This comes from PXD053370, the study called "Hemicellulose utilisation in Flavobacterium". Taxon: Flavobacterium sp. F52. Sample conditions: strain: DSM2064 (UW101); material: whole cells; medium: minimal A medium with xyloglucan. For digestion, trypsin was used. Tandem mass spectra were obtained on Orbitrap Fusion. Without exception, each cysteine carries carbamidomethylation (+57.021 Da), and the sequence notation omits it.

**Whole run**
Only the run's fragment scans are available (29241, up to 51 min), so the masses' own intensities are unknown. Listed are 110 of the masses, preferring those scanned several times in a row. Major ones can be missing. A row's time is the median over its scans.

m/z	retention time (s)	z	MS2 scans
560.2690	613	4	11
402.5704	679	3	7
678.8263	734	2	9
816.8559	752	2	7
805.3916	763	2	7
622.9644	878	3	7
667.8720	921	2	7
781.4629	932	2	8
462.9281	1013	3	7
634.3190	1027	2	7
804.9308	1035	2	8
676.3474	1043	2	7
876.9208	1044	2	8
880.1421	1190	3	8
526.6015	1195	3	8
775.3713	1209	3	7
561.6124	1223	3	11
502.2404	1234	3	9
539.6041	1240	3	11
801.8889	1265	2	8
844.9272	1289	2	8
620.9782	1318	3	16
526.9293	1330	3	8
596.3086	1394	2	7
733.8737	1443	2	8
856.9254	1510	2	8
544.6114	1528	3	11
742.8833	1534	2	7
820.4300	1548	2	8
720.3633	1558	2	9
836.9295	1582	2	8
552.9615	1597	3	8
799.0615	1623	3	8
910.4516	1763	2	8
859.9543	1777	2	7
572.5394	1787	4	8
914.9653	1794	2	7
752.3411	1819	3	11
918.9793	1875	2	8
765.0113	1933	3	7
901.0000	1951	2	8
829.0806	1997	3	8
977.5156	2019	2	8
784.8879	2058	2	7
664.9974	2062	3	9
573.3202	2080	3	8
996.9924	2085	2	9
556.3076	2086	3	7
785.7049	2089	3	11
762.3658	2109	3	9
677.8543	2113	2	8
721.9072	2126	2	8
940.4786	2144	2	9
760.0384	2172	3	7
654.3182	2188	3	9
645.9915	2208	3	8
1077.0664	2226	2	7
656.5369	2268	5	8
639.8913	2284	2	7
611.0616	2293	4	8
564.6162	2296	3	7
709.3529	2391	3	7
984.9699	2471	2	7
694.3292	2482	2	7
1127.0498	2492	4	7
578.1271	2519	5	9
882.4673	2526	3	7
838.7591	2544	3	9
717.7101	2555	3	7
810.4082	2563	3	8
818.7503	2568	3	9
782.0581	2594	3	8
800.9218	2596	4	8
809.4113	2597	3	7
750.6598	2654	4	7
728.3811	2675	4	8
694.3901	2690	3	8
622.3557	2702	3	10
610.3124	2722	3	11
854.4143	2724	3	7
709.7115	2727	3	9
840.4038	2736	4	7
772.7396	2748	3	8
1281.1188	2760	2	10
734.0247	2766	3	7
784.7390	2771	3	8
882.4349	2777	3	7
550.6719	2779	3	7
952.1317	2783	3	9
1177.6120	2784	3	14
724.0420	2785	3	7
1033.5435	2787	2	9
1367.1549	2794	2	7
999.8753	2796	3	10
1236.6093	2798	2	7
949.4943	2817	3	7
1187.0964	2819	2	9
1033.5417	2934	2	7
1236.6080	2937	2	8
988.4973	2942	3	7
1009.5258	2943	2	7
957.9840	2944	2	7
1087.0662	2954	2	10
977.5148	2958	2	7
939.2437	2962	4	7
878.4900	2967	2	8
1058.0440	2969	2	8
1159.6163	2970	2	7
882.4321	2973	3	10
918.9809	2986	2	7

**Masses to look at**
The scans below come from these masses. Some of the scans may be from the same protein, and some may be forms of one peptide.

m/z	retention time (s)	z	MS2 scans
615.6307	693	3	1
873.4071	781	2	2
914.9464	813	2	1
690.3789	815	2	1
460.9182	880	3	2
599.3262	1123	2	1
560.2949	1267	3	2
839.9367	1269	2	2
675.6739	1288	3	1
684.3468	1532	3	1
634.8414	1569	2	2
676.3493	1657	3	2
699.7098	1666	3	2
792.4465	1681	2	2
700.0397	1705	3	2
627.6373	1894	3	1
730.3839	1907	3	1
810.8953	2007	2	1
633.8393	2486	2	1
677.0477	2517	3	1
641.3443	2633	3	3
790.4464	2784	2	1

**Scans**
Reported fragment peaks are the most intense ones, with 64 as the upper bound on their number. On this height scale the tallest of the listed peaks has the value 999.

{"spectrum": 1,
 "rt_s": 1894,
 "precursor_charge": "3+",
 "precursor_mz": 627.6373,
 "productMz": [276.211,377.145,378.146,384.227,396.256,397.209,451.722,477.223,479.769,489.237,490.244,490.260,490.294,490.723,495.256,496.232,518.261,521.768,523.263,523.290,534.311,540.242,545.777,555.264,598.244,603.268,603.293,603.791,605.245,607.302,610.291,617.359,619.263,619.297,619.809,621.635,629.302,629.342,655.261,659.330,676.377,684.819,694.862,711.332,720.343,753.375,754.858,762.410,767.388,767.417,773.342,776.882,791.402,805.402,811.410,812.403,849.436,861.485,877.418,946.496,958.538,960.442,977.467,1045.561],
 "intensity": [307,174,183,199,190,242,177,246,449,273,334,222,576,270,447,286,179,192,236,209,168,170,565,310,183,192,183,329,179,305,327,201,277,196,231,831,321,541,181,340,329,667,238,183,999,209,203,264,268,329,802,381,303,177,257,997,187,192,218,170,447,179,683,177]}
Annotated peaks: 490.294 -> y4 | 676.377 -> y5 +W | 791.402 -> y6 +D | 977.467 -> y8 +GE | 489.237 -> y8++ | 545.777 -> y9++ +L | 603.293 -> y10++ +D | 684.819 -> y11++ +Y | 720.343 -> y12++ +A | 776.882 -> y13++ +L | 518.261 -> y13+++ | 812.403 -> y14++ +A | 451.722 -> y7-H2O++ | 960.442 -> y8-NH3 | 711.332 -> y12-H2O++ | 495.256 -> b5-H2O | 773.342 -> b7-H2O | 621.635 -> parent-H2O+++
Interpretation: QEALAYDLGEDWSQKK
Conf.: almost certain, 99%

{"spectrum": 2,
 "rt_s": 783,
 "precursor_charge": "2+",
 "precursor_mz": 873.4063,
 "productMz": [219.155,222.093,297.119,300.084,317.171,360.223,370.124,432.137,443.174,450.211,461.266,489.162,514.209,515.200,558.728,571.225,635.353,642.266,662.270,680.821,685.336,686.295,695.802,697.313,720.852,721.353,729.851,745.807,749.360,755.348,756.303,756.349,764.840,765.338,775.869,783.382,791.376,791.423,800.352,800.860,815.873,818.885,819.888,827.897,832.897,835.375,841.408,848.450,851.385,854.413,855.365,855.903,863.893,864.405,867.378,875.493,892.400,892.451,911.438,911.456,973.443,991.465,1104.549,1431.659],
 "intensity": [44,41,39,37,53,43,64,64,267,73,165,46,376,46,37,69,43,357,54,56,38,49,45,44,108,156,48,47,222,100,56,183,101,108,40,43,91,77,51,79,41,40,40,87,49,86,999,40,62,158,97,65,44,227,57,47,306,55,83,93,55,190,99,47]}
Annotated peaks: 360.223 -> y4 | 461.266 -> y5 +T | 835.375 -> y9 | 892.400 -> y10 +G | 991.465 -> y11 +V | 1104.549 -> y12 +I | 720.852 -> y16++ | 749.360 -> y17++ +G | 443.174 -> b4 | 514.209 -> b5 +A | 571.225 -> b6 +G | 642.266 -> b7 +A | 755.348 -> b8 +I | 854.413 -> b9 +V | 911.438 -> b10 +G | 764.840 -> b17++ | 800.352 -> b18++ +A | 973.443 -> y11-H2O | 450.211 -> b5-CH4SO | 841.408 -> parent-CH4SO++ | 864.405 -> parent-H2O++ | 721.353 -> y16++ isotope | 765.338 -> b17++ isotope | 800.860 -> b18++ isotope
Interpretation: TM[Oxidation]GHAGAIVGGSDDTAAAK
Conf.: almost certain, 99%
Source protein: Succinate--CoA ligase [ADP-forming] subunit alpha (sucD, A0A444VYA6, Flavobacterium anhuiense)

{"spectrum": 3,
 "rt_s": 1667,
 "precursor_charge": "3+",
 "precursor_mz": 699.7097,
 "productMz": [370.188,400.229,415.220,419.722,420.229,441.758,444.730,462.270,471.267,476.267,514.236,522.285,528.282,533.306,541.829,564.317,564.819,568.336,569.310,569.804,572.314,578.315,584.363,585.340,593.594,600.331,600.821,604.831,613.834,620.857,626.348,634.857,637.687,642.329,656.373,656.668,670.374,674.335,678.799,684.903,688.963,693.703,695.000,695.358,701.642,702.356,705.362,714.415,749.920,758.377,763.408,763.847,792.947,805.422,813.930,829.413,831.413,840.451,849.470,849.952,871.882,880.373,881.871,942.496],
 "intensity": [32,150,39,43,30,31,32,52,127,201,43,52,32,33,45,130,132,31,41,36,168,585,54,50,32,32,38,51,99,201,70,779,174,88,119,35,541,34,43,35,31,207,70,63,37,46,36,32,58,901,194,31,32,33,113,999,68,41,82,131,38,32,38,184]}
Annotated peaks: 400.229 -> y4 | 471.267 -> y5 +A | 572.314 -> y6 +T | 758.377 -> y8 +GE | 829.413 -> y9 +A | 942.496 -> y10 +I | 637.687 -> y19+++ | 514.236 -> b5 | 642.329 -> b6 +K | 476.267 -> b9++ +PVI | 578.315 -> b11++ +GF | 634.857 -> b12++ +I | 670.374 -> b13++ +A | 763.408 -> b15++ +GE | 813.930 -> b16++ +T | 569.310 -> b11-H2O++ | 569.804 -> b11-NH3++ | 626.348 -> b12-NH3++ | 805.422 -> b16-NH3++ | 840.451 -> b17-H2O++ | 693.703 -> parent-H2O+++
Interpretation: ADGNRKPVIGFIAGETAPAGR
Conf.: almost certain, 99%
Source protein: Succinate--CoA ligase [ADP-forming] subunit alpha (sucD, A0A444VYA6, Flavobacterium anhuiense)

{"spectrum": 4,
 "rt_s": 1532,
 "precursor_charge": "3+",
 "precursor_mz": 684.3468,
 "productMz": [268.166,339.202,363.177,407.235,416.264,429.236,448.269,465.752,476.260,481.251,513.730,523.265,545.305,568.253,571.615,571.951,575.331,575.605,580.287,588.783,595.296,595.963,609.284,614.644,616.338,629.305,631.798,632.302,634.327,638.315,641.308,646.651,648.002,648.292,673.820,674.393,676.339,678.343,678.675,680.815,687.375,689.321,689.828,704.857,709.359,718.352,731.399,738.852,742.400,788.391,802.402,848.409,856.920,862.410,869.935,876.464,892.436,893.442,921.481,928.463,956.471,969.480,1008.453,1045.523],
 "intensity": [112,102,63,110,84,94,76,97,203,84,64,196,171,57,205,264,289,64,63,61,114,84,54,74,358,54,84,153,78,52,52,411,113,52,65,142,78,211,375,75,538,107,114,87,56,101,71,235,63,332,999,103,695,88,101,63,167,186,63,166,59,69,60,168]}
Annotated peaks: 416.264 -> y3 +QIR | 545.305 -> y4 +E | 616.338 -> y5 +A | 687.375 -> y6 +A | 802.402 -> y7 +D | 465.752 -> y8++ +K | 1045.523 -> y9 +D | 523.265 -> y9++ | 588.783 -> y10++ +M | 632.302 -> y11++ +S | 689.321 -> y12++ +N | 738.852 -> y13++ +V | 788.391 -> y14++ +V | 856.920 -> y15++ +H | 892.436 -> y16++ +A | 595.296 -> y16+++ | 956.471 -> y18++ +GA | 268.166 -> b3 +[Delta:H(2)C(2)]-LGA | 339.202 -> b4 +A | 476.260 -> b5 +H | 575.331 -> b6 +V | 674.393 -> b7 +V | 718.352 -> b14++ | 680.815 -> y12-NH3++ | 848.409 -> y15-NH3++ | 429.236 -> b9-H2O++ | 673.820 -> b13-H2O++ | 678.343 -> parent-H2O+++ | 678.675 -> parent-NH3+++ | 689.828 -> y12++ isotope
Interpretation: [Delta:H(2)C(2)]-LGAAHVVNSMDKDAAEQIR
Conf.: highly likely, 85%
Next best: something else - less likely, 15%

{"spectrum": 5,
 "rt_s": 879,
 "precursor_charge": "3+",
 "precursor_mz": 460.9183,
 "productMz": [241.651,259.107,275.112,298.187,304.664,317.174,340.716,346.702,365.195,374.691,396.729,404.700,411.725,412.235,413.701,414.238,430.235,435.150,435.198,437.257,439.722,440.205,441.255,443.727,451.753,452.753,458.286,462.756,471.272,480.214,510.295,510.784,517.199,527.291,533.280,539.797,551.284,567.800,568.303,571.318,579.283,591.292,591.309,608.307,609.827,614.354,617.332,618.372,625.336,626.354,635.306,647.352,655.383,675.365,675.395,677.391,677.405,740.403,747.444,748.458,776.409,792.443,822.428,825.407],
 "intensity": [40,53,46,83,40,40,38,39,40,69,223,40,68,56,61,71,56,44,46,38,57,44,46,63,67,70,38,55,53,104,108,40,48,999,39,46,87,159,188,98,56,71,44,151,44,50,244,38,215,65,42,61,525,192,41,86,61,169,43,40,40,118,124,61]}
Annotated peaks: 430.235 -> y4 | 527.291 -> y5 +P | 655.383 -> y6 +K | 792.443 -> y7 +H | 396.729 -> y7++ | 510.784 -> y9++ +N[Deamidated]L | 567.800 -> y10++ +N | 617.332 -> y11++ +V | 412.235 -> y4-H2O | 480.214 -> int NN[Deamidated]LH | 568.303 -> y10++ isotope
Interpretation: FVNN[Deamidated]LHKPSAPR
Conf.: about even, 55%
Next best: FVN[Deamidated]NLHKPSAPR - about even, 45%
The peaks do not settle the modification site.

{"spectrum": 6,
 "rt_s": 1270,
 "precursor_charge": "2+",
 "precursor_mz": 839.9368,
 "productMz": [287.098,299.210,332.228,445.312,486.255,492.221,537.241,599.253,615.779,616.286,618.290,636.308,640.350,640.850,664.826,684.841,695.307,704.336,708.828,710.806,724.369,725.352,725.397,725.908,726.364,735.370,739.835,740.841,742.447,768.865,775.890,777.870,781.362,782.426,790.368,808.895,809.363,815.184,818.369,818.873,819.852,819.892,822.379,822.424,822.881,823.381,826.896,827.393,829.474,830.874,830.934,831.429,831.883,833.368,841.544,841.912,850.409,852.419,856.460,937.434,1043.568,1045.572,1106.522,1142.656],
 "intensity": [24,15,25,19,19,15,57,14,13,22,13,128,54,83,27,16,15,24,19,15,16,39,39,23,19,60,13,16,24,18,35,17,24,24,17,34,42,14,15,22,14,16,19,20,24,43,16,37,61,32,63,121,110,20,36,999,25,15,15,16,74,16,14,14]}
Annotated peaks: 332.228 -> y3 +GKK | 445.312 -> y4 +I | 742.447 -> y7 +PAE | 829.474 -> y8 +S | 1043.568 -> y10 +VD | 640.350 -> y12++ +HV | 725.397 -> y14++ +GI | 782.426 -> y15++ +N | 287.098 -> b3 +DNG | 537.241 -> b5 +IH | 636.308 -> b6 +V | 735.370 -> b7 +V | 850.409 -> b8 +D | 937.434 -> b9 +S | 618.290 -> b6-H2O | 833.368 -> b8-NH3 | 830.934 -> parent-H2O++ | 831.429 -> parent-NH3++ | 640.850 -> y12++ isotope
Interpretation: DNGIHVVDSPAEIGKK
Conf.: almost certain, 99%
Source protein: Succinate--CoA ligase [ADP-forming] subunit alpha (sucD, A0A444VYA6, Flavobacterium anhuiense)

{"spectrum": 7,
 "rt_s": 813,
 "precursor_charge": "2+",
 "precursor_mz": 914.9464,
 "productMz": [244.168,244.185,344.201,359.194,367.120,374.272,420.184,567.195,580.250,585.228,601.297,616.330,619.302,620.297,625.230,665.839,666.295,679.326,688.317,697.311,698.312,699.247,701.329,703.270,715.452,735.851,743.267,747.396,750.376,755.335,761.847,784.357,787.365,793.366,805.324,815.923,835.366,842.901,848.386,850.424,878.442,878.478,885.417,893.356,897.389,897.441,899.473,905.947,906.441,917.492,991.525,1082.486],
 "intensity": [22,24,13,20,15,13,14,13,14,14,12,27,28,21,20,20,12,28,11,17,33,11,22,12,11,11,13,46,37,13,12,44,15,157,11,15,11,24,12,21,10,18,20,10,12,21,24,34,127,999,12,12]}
Annotated peaks: 244.168 -> y2 +PK | 359.194 -> y3 +D | 619.302 -> y5 +PY | 747.396 -> y6 +K | 878.442 -> y7 +M | 991.525 -> y8 +L | 750.376 -> y12++ | 850.424 -> y14++ +AE | 1082.486 -> b9 | 735.851 -> b12++ +KPY | 793.366 -> b13++ +D | 601.297 -> y5-H2O | 784.357 -> b13-H2O++ | 905.947 -> parent-H2O++ | 906.441 -> parent-NH3++
Interpretation: EAEKENHLMKPYDPK
Conf.: almost certain, 99%

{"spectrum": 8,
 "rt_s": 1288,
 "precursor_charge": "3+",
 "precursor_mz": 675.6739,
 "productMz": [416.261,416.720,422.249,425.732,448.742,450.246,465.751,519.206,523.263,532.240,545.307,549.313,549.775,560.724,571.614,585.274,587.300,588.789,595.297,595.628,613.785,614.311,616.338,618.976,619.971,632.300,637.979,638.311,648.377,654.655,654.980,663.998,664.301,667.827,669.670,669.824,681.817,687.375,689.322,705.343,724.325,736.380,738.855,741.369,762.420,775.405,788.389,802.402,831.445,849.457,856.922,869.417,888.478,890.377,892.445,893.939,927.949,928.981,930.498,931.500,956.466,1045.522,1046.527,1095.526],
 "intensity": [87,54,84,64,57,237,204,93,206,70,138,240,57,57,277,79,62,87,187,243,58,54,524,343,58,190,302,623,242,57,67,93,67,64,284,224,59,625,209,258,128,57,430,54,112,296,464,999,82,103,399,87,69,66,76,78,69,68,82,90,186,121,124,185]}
Compared with scan 4, this peptide measures about 26.02 Da lighter. Recurring here: that scan's y11++, y12++, y13++, y14++, y15++, y16++, y16+++ and y18++. Shifted by that mass, divided by the ion's charge: scan 4's b5 to 450.246, b6 to 549.313, b7 to 648.377, b14++ to 705.343.
Annotated peaks: 416.261 -> y3 +QIR | 545.307 -> y4 +E | 616.338 -> y5 +A | 687.375 -> y6 +A | 802.402 -> y7 +D | 930.498 -> y8 +K | 465.751 -> y8++ | 1045.522 -> y9 +D | 523.263 -> y9++ | 588.789 -> y10++ +M | 632.300 -> y11++ +S | 689.322 -> y12++ +N | 738.855 -> y13++ +V | 788.389 -> y14++ +V | 856.922 -> y15++ +H | 892.445 -> y16++ +A | 595.297 -> y16+++ | 927.949 -> y17++ +A | 618.976 -> y17+++ | 956.466 -> y18++ +G | 637.979 -> y18+++ | 450.246 -> b5 | 549.313 -> b6 +V | 648.377 -> b7 +V | 762.420 -> b8 +N | 849.457 -> b9 +S | 1095.526 -> b11 +MD | 669.824 -> b13++ +KD | 705.343 -> b14++ +A | 869.417 -> b17++ +AEQ | 831.445 -> b9-H2O | 416.720 -> b9-NH3++ | 422.249 -> a5 | 669.670 -> parent-H2O+++ | 595.628 -> y16+++ isotope | 638.311 -> y18+++ isotope | 931.500 -> y8 isotope | 1046.527 -> y9 isotope
Interpretation: LGAAHVVNSMDKDAAEQIR
Conf.: almost certain, 99%

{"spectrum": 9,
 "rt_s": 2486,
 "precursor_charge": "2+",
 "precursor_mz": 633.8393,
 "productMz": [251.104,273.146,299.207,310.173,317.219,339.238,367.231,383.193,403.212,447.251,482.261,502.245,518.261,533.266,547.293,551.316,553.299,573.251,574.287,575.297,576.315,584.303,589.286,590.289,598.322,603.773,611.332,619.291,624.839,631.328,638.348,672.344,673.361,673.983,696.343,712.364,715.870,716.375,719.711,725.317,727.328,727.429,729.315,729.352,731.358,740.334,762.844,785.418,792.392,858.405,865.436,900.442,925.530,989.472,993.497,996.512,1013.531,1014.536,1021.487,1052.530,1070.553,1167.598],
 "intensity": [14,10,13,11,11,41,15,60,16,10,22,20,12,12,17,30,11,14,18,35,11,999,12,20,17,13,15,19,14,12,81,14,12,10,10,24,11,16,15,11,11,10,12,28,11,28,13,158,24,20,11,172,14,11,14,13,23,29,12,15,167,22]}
Annotated peaks: 317.219 -> y3 +GLK | 551.316 -> y5 +FS | 638.348 -> y6 +S | 785.418 -> y7 +F | 900.442 -> y8 +D | 1013.531 -> y9 +L | 1070.553 -> y10 +G | 1167.598 -> y11 +P | 584.303 -> y11++ | 367.231 -> b4 | 482.261 -> b5 +D | 299.207 -> y3-H2O | 996.512 -> y9-NH3 | 1052.530 -> y10-H2O | 575.297 -> y11-H2O++ | 989.472 -> b10-H2O | 339.238 -> a4 | 624.839 -> parent-H2O++ | 383.193 -> int PGLD | 1014.536 -> y9 isotope
Interpretation: VPGLDFSFSGLK
Conf.: almost certain, 99%
Source protein: tRNA N6-adenosine threonylcarbamoyltransferase (tsaD, A0AAC9D3Z4, Flavobacterium anhuiense)

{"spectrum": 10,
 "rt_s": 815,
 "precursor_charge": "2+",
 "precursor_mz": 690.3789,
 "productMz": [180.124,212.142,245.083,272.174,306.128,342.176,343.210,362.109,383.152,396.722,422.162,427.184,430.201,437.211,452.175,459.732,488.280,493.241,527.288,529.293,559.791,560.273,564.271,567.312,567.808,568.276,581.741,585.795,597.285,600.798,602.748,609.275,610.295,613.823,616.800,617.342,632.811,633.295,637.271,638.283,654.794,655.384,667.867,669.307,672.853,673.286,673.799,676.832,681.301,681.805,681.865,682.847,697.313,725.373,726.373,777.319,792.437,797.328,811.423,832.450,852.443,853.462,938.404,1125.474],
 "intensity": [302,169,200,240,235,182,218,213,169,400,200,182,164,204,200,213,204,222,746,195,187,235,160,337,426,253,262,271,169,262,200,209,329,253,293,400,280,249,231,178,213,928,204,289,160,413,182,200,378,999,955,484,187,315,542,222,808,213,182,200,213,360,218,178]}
Annotated peaks: 272.174 -> y2 +PR | 343.210 -> y3 +A | 527.288 -> y5 +PS | 655.384 -> y6 +K | 792.437 -> y7 +H | 396.722 -> y7++ | 567.312 -> y10++ +NNL | 725.373 -> b6 | 853.462 -> b7 +K | 681.865 -> parent-NH3++ | 342.176 -> int NNL
Interpretation: FVNNLHKPSAPR
Conf.: almost certain, 99%

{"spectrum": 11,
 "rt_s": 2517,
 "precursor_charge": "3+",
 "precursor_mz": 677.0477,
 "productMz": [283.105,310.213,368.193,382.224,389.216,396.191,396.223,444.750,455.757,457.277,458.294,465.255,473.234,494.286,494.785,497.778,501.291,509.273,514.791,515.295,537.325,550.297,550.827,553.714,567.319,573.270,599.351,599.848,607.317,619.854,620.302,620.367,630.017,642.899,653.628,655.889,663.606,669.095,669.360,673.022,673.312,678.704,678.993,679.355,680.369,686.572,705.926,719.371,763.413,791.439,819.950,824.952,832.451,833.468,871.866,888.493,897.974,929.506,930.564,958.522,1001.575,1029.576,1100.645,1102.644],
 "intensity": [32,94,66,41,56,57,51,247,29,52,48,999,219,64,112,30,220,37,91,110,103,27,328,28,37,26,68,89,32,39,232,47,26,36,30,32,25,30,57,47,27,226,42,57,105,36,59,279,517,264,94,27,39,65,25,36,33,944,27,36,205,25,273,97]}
Annotated peaks: 473.234 -> y4 | 620.302 -> y5 +F | 719.371 -> y6 +V | 832.451 -> y7 +I | 929.506 -> y8 +P | 465.255 -> y8++ | 514.791 -> y9++ +V | 619.854 -> y11++ +PI | 958.522 -> y17++ | 550.297 -> b5 | 791.439 -> b7 +QI | 396.223 -> b7++ | 888.493 -> b8 +P | 444.750 -> b8++ | 1001.575 -> b9 +I | 501.291 -> b9++ | 1100.645 -> b10 +V | 550.827 -> b10++ | 599.351 -> b11++ +P | 655.889 -> b12++ +I | 310.213 -> int PIV | 457.277 -> int PIVF | 669.360 -> int PIVFPD | 515.295 -> y9++ isotope | 599.848 -> b11++ isotope
Interpretation: LAIDHQIPIVPIVFPDNK
Conf.: highly likely, 90%
Source protein: 1-acyl-sn-glycerol-3-phosphate acyltransferase (NU08_0585, A0A444W1S2, Flavobacterium anhuiense)

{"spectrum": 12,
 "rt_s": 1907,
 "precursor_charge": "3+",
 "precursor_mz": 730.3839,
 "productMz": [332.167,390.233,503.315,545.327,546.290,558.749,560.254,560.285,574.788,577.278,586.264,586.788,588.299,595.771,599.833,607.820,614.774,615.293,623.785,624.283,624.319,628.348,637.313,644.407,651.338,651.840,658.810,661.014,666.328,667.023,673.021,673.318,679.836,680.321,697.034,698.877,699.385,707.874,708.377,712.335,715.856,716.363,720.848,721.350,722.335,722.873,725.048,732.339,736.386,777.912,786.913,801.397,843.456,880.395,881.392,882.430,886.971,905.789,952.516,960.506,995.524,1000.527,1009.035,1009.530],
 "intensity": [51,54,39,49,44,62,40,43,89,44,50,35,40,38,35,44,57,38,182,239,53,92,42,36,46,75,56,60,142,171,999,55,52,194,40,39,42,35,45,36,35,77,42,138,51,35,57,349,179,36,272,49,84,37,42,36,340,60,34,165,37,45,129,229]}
Annotated peaks: 390.233 -> y3 +KDK | 503.315 -> y4 +I | 607.820 -> y11++ | 651.338 -> y12++ +S | 707.874 -> y13++ +L | 736.386 -> y14++ +G | 786.913 -> y15++ +T | 843.456 -> y16++ +I | 886.971 -> y17++ +S | 960.506 -> y18++ +F | 1009.035 -> y19++ +P | 673.021 -> y19+++ | 698.877 -> y13-H2O++ | 777.912 -> y15-H2O++ | 1000.527 -> y19-NH3++ | 546.290 -> int PFSIT | 699.385 -> y13-H2O++ isotope | 708.377 -> y13++ isotope | 1009.530 -> y19++ isotope
Interpretation: TAPFSITGLSSGSHTIEIKDK
Conf.: almost certain, 99%

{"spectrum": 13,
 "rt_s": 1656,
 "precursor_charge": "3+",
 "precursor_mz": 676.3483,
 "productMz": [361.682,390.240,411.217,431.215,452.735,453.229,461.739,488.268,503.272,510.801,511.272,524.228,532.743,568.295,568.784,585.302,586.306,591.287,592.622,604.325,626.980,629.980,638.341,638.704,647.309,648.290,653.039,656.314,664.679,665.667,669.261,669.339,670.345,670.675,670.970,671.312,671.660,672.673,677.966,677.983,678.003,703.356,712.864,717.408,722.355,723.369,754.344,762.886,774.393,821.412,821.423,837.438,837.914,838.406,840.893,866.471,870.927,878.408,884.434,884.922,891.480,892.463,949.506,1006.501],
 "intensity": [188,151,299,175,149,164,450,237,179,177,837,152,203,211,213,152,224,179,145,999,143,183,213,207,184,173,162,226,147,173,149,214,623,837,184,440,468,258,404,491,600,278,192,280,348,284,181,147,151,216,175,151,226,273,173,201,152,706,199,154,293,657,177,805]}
Annotated peaks: 604.325 -> y5 | 717.408 -> y6 +I | 891.480 -> y8 +SS | 1006.501 -> y9 +D | 892.463 -> y16++ | 585.302 -> b5 | 722.355 -> b6 +H | 361.682 -> b6++ | 821.423 -> b7 +V | 411.217 -> b7++ | 461.739 -> b8++ +T | 511.272 -> b9++ +V | 568.784 -> b10++ +D | 762.886 -> b14++ | 884.434 -> b16++ +NE | 712.864 -> y13-H2O++ | 452.735 -> b8-H2O++ | 453.229 -> b8-NH3++ | 647.309 -> b12-NH3++ | 703.356 -> b13-H2O++ | 670.345 -> parent-H2O+++ | 670.675 -> parent-NH3+++
Interpretation: DKNNLHVTVDSSITNELK
Conf.: almost certain, 99%

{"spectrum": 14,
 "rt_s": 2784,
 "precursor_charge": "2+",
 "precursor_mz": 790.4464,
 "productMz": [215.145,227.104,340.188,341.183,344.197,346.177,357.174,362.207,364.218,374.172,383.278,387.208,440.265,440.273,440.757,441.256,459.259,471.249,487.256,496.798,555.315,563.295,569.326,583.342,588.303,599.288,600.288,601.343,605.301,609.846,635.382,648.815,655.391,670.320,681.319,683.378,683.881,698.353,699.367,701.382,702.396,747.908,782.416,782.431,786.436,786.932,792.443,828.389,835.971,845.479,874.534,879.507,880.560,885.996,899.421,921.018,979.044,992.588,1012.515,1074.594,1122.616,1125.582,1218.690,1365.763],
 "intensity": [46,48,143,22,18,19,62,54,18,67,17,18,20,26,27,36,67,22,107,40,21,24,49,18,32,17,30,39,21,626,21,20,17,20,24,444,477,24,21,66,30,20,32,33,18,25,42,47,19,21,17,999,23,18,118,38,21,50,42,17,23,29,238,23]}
Annotated peaks: 635.382 -> y5 | 879.507 -> y7 +PF | 992.588 -> y8 +I | 496.798 -> y8++ | 1218.690 -> y10 +PE | 609.846 -> y10++ | 1365.763 -> y11 +F | 683.378 -> y11++ | 362.207 -> b3 +TIF | 459.259 -> b4 +P | 588.303 -> b5 +E | 701.382 -> b6 +I | 344.197 -> b3-H2O | 227.104 -> int PE | 340.188 -> int PEI | 374.172 -> int FPE | 487.256 -> int IFPE | 683.881 -> y11++ isotope
Interpretation: TIFPEIPFALLYR
Conf.: almost certain, 99%
Likely also present: VAGEVLLAFETEFR [z=2] - 357.174 -> b4 | 569.326 -> b6 | 681.319 -> y5 | 828.389 -> y6 | 899.421 -> y7

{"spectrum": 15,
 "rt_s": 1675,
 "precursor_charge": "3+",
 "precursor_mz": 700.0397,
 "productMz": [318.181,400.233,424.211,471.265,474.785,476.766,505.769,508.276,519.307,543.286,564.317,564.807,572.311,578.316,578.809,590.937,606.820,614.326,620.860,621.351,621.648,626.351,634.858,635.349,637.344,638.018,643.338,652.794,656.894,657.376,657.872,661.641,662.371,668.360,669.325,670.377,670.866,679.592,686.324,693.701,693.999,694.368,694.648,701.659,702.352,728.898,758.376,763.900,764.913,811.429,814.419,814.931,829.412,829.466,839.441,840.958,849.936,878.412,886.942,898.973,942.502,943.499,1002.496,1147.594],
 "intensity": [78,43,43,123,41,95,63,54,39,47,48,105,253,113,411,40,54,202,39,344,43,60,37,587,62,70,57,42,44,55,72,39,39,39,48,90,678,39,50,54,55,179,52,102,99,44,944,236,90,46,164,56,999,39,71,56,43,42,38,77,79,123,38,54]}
Relative to scan 3, the neutral mass is about 0.99 Da heavier. Shared peaks include scan 3's y4, y5, y6, y8, y9 and y10. Shifted by that mass, divided by the ion's charge: that scan's b9++ to 476.766, b11++ to 578.809, b12++ to 635.349, b13++ to 670.866, b15++ to 763.900.
Annotated peaks: 400.233 -> y4 | 471.265 -> y5 +A | 572.311 -> y6 +T | 758.376 -> y8 +GE | 829.412 -> y9 +A | 942.502 -> y10 +I | 638.018 -> y19+++ | 839.441 -> b8 | 476.766 -> b9++ +I | 578.809 -> b11++ +GF | 635.349 -> b12++ +I | 670.866 -> b13++ +A | 763.900 -> b15++ +GE | 814.419 -> b16++ +T | 849.936 -> b17++ +A | 626.351 -> b12-H2O++ | 694.368 -> parent-NH3+++ | 318.181 -> int IGF
Interpretation: ADGN[Deamidated]RKPVIGFIAGETAPAGR
Conf.: more likely than not, 75%
Next best: something else - less likely, 25%
Source protein: Succinate--CoA ligase [ADP-forming] subunit alpha (sucD, A0A444VYA6, Flavobacterium anhuiense), if the peptide is right

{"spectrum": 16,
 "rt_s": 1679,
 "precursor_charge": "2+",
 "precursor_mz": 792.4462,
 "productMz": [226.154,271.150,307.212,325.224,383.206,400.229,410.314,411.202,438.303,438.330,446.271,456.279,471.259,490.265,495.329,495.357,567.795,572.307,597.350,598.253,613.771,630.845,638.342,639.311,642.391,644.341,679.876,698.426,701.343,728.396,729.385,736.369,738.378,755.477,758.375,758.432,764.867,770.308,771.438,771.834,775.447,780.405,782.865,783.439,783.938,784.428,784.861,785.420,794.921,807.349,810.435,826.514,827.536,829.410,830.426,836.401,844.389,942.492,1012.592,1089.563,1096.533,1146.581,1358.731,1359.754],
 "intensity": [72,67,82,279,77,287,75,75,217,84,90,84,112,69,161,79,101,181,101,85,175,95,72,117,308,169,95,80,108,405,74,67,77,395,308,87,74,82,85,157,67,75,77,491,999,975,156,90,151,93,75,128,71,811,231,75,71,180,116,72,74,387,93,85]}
Compared with scan 3, the neutral mass is about 513.23 Da lighter. The peaks in common include scan 3's y4, y5, y6, y8, y9 and y10.
Annotated peaks: 400.229 -> y4 | 471.259 -> y5 +A | 572.307 -> y6 +T | 701.343 -> y7 +E | 758.375 -> y8 +G | 829.410 -> y9 +A | 942.492 -> y10 +I | 1089.563 -> y11 +F | 1146.581 -> y12 +G | 1358.731 -> y14 +VI | 679.876 -> y14++ | 728.396 -> y15++ +P | 226.154 -> b2 +KP | 325.224 -> b3 +V | 438.303 -> b4 +I | 495.329 -> b5 +G | 642.391 -> b6 +F | 755.477 -> b7 +I | 826.514 -> b8 +A | 1012.592 -> b10 +GE | 383.206 -> y4-NH3 | 307.212 -> b3-H2O | 410.314 -> a4 | 783.439 -> parent-H2O++ | 783.938 -> parent-NH3++
Interpretation: KPVIGFIAGETAPAGR
Conf.: almost certain, 99%
Source protein: Succinate--CoA ligase [ADP-forming] subunit alpha (sucD, A0A444VYA6, Flavobacterium anhuiense)

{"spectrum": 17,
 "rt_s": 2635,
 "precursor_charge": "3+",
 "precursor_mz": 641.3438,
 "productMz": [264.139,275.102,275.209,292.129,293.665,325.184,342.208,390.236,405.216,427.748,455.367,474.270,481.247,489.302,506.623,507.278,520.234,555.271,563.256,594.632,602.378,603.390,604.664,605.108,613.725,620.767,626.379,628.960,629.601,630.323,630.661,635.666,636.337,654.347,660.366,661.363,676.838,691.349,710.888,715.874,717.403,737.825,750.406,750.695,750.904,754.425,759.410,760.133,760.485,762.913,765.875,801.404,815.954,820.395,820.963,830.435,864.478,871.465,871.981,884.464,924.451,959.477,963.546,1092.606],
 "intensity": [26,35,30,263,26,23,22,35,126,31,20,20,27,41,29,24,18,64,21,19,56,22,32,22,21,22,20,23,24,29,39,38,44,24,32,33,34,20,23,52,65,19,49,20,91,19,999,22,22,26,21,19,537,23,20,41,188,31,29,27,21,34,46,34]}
Annotated peaks: 275.209 -> y2 +KK | 390.236 -> y3 +D | 489.302 -> y4 +V | 602.378 -> y5 +L | 717.403 -> y6 +D | 864.478 -> y7 +F | 963.546 -> y8 +V | 1092.606 -> y9 +E | 660.366 -> y11++ +LN | 710.888 -> y12++ +T | 759.410 -> y13++ +P | 815.954 -> y14++ +I | 292.129 -> b2 +YQ | 405.216 -> b3 +I | 830.435 -> b7 | 959.477 -> b8 +E | 750.406 -> y13-H2O++ | 750.904 -> y13-NH3++ | 871.465 -> y15-NH3++ | 275.102 -> b2-NH3 | 264.139 -> a2 | 635.666 -> parent-NH3+++ | 654.347 -> int PTLNEV
Interpretation: YQIPTLNEVFDLVDKK
Conf.: almost certain, 99%
Source protein: Glycerophosphoryl diester phosphodiesterase (NU08_0999, A0A444W370, Flavobacterium anhuiense)

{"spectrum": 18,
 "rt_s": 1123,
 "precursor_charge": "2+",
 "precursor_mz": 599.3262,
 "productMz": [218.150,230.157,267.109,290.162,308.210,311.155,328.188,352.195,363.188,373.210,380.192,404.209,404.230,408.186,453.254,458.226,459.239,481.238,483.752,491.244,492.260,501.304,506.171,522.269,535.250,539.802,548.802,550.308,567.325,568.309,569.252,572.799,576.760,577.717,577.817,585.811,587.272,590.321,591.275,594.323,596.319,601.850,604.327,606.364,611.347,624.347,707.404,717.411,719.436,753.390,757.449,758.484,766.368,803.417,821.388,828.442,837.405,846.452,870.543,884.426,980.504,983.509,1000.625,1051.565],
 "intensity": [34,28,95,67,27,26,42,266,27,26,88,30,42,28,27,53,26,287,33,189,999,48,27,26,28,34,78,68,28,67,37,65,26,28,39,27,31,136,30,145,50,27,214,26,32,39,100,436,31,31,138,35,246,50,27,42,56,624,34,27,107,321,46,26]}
Annotated peaks: 218.150 -> y2 +AK | 404.209 -> y4 +AD | 491.244 -> y5 +S | 604.327 -> y6 +I | 717.411 -> y7 +L | 846.452 -> y8 +E | 983.509 -> y9 +H | 492.260 -> y9++ | 548.802 -> y10++ +I | 352.195 -> b3 +TIH | 481.238 -> b4 +E | 594.323 -> b5 +L | 707.404 -> b6 +I | 980.504 -> b9 +SAD | 828.442 -> y8-H2O | 483.752 -> y9-NH3++ | 539.802 -> y10-H2O++ | 590.321 -> parent-H2O++ | 267.109 -> int HE | 380.192 -> int IHE
Interpretation: TIHELISADAK
Conf.: almost certain, 99%

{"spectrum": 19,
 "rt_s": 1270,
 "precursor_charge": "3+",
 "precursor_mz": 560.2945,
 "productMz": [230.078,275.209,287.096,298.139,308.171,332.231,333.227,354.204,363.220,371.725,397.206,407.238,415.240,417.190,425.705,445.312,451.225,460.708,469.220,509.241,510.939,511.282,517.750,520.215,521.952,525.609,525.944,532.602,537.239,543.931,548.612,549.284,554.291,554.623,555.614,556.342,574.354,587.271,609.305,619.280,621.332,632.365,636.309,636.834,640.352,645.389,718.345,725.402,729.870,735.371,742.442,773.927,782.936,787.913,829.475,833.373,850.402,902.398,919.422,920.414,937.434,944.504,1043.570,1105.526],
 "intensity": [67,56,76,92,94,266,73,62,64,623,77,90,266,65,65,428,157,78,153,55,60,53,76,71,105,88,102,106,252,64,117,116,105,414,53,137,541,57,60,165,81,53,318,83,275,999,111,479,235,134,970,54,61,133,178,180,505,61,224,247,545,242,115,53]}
The same neutral mass as scan 6, at another charge and at about the same time. Shared peaks include scan 6's b9, y3, y4, y7, y8, y10, y12++ and y14++.
Annotated peaks: 275.209 -> y2 +KK | 332.231 -> y3 +G | 445.312 -> y4 +I | 574.354 -> y5 +E | 645.389 -> y6 +A | 742.442 -> y7 +P | 371.725 -> y7++ | 829.475 -> y8 +S | 415.240 -> y8++ | 944.504 -> y9 +D | 1043.570 -> y10 +V | 640.352 -> y12++ +HV | 725.402 -> y14++ +GI | 521.952 -> y15+++ +N | 230.078 -> b2 +DN | 287.096 -> b3 +G | 537.239 -> b5 +IH | 636.309 -> b6 +V | 735.371 -> b7 +V | 850.402 -> b8 +D | 425.705 -> b8++ | 937.434 -> b9 +S | 469.220 -> b9++ | 517.750 -> b10++ +P | 1105.526 -> b11 +A | 556.342 -> y5-H2O | 520.215 -> b5-NH3 | 619.280 -> b6-NH3 | 718.345 -> b7-NH3 | 833.373 -> b8-NH3 | 417.190 -> b8-NH3++ | 919.422 -> b9-H2O | 920.414 -> b9-NH3 | 460.708 -> b9-NH3++ | 554.291 -> parent-H2O+++ | 554.623 -> parent-NH3+++ | 298.139 -> int PAE | 308.171 -> int GIH | 407.238 -> int GIHV | 451.225 -> int HVVD
Interpretation: DNGIHVVDSPAEIGKK
Conf.: almost certain, 99%
Source protein: Succinate--CoA ligase [ADP-forming] subunit alpha (sucD, A0A444VYA6, Flavobacterium anhuiense)

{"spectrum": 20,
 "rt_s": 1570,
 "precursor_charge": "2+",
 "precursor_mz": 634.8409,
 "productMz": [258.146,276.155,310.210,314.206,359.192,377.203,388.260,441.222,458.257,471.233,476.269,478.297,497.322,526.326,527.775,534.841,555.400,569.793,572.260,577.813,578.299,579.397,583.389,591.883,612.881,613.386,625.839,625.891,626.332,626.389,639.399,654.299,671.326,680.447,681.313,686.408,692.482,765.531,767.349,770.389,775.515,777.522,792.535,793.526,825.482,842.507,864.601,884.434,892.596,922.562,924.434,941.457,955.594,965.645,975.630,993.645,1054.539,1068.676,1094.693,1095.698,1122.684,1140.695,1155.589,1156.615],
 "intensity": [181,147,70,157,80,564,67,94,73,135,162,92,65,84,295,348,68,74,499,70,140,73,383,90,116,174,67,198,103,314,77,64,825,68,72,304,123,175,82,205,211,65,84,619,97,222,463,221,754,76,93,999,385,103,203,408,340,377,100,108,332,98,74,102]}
Annotated peaks: 441.222 -> y3 +HER | 572.260 -> y4 +M | 671.326 -> y5 +V | 770.389 -> y6 +V | 884.434 -> y7 +N | 941.457 -> y8 +G | 471.233 -> y8++ | 1054.539 -> y9 +I | 527.775 -> y9++ | 1155.589 -> y10 +T | 578.299 -> y10++ | 654.299 -> y5-NH3 | 924.434 -> y8-NH3 | 569.793 -> y10-NH3++ | 310.210 -> b3-H2O | 625.839 -> parent-H2O++ | 626.332 -> parent-NH3++
Interpretation: LTIGNVVMHER
Conf.: almost certain, 99%
Likely also present: SIIIRPIVTEK [z=2] - 276.155 -> y2 | 314.206 -> b3 | 377.203 -> y3 | 476.269 -> y4 | 583.389 -> b5 | 680.447 -> b6 | 686.408 -> y6 | 793.526 -> b7 | 842.507 -> y7 | 892.596 -> b8 | 955.594 -> y8 | 993.645 -> b9 | 1068.676 -> y9 | 1122.684 -> b10

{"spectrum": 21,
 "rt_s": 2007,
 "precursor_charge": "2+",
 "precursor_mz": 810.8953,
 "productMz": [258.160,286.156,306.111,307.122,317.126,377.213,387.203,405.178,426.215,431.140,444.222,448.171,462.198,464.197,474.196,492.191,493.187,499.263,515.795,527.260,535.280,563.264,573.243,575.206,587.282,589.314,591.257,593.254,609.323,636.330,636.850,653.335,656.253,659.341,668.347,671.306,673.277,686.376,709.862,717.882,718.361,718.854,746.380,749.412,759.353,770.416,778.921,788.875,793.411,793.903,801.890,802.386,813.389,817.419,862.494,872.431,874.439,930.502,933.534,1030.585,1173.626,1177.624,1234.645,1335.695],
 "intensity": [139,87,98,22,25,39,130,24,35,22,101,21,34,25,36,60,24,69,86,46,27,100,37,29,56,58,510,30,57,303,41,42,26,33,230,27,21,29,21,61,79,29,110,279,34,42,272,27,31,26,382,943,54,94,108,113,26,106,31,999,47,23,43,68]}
Annotated peaks: 609.323 -> y5 | 746.380 -> y6 +H | 817.419 -> y7 +A | 930.502 -> y8 +L | 1173.626 -> y11 +GSV | 718.361 -> y13++ +MM | 317.126 -> b3 +QGM | 448.171 -> b4 +M | 431.140 -> b4-NH3 | 673.277 -> b7-H2O | 801.890 -> parent-H2O++ | 802.386 -> parent-NH3++
Interpretation: QGMMGSVLAHYEGIK
Conf.: almost certain, 99%
Likely also present: WVTGM[Oxidation]PALLTSATTR [z=2] - 286.156 -> b2 | 377.213 -> y3 | 387.203 -> b3 | 444.222 -> b4 | 535.280 -> y5 | 591.257 -> b5 | 636.330 -> y6 | 749.412 -> y7 | 759.353 -> b7 | 862.494 -> y8 | 872.431 -> b8 | 933.534 -> y9 | 1030.585 -> y10 | 1177.624 -> y11 | 1234.645 -> y12 | 1335.695 -> y13

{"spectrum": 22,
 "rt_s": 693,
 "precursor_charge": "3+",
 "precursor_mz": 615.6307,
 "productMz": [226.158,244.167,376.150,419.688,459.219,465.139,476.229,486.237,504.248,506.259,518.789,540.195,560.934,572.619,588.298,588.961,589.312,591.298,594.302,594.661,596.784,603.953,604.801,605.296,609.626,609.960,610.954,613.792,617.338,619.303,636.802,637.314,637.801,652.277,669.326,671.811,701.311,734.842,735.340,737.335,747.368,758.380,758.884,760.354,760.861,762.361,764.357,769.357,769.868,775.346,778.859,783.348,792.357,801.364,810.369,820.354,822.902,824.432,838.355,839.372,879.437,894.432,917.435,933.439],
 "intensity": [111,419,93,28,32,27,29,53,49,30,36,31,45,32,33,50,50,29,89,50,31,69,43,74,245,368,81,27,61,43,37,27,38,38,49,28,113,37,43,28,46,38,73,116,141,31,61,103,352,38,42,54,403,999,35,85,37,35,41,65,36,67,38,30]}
Against scan 7, the neutral mass is about 15.99 Da heavier. Shared peaks include that scan's y2 and y5. Shifted by that mass, divided by the ion's charge: that scan's b13++ to 801.364, y7 to 894.432, y12++ to 758.380.
Annotated peaks: 244.167 -> y2 +PK | 619.303 -> y5 +PYD | 894.432 -> y7 +M[Oxidation]K | 758.380 -> y12++ | 822.902 -> y13++ +E | 572.619 -> y14+++ +A | 701.311 -> b6 | 838.355 -> b7 +H | 419.688 -> b7++ | 476.229 -> b8++ +L | 613.792 -> b10++ +M[Oxidation]K | 801.364 -> b13++ +PYD | 504.248 -> y4-H2O | 820.354 -> b7-H2O | 933.439 -> b8-H2O | 604.801 -> b10-H2O++ | 734.842 -> b12-H2O++ | 735.340 -> b12-NH3++ | 792.357 -> b13-H2O++ | 810.369 -> a7 | 609.626 -> parent-H2O+++ | 609.960 -> parent-NH3+++ | 376.150 -> int PYD
Interpretation: EAEKENHLM[Oxidation]KPYDPK
Conf.: almost certain, 99%

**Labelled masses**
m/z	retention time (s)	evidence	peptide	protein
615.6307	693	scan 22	EAEKENHLM[Oxidation]KPYDPK	-
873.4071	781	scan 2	TM[Oxidation]GHAGAIVGGSDDTAAAK	sucD
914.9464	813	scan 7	EAEKENHLMKPYDPK	-
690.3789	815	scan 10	FVNNLHKPSAPR	-
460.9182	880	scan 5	FVNN[Deamidated]LHKPSAPR (site uncertain)	-
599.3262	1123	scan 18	TIHELISADAK	-
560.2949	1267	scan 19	DNGIHVVDSPAEIGKK	sucD
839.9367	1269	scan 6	DNGIHVVDSPAEIGKK	sucD
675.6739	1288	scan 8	LGAAHVVNSMDKDAAEQIR	-
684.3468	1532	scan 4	[Delta:H(2)C(2)]-LGAAHVVNSMDKDAAEQIR	-
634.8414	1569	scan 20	LTIGNVVMHER	-
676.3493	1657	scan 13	DKNNLHVTVDSSITNELK	-
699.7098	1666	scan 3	ADGNRKPVIGFIAGETAPAGR	sucD
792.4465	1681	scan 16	KPVIGFIAGETAPAGR	sucD
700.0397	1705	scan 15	ADGN[Deamidated]RKPVIGFIAGETAPAGR (uncertain)	sucD, if the peptide is right
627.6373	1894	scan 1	QEALAYDLGEDWSQKK	-
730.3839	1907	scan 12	TAPFSITGLSSGSHTIEIKDK	-
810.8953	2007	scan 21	QGMMGSVLAHYEGIK	-
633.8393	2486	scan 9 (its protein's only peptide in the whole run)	VPGLDFSFSGLK	tsaD (rests on one peptide)
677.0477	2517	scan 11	LAIDHQIPIVPIVFPDNK	1-acyl-sn-glycerol-3-phosphate acyltransferase (A0A444W1S2)
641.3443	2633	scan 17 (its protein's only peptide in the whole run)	YQIPTLNEVFDLVDKK	Glycerophosphoryl diester phosphodiesterase (A0A444W370) (rests on one peptide)
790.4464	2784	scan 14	TIFPEIPFALLYR	-

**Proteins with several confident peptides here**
- Scans 2, 3, 6, 16 and 19: 4 peptides of Succinate--CoA ligase [ADP-forming] subunit alpha (sucD, A0A444VYA6, Flavobacterium anhuiense). These scans cover residues 224-263 and 269-284 of its 290 residues. Scan 15 may belong here too.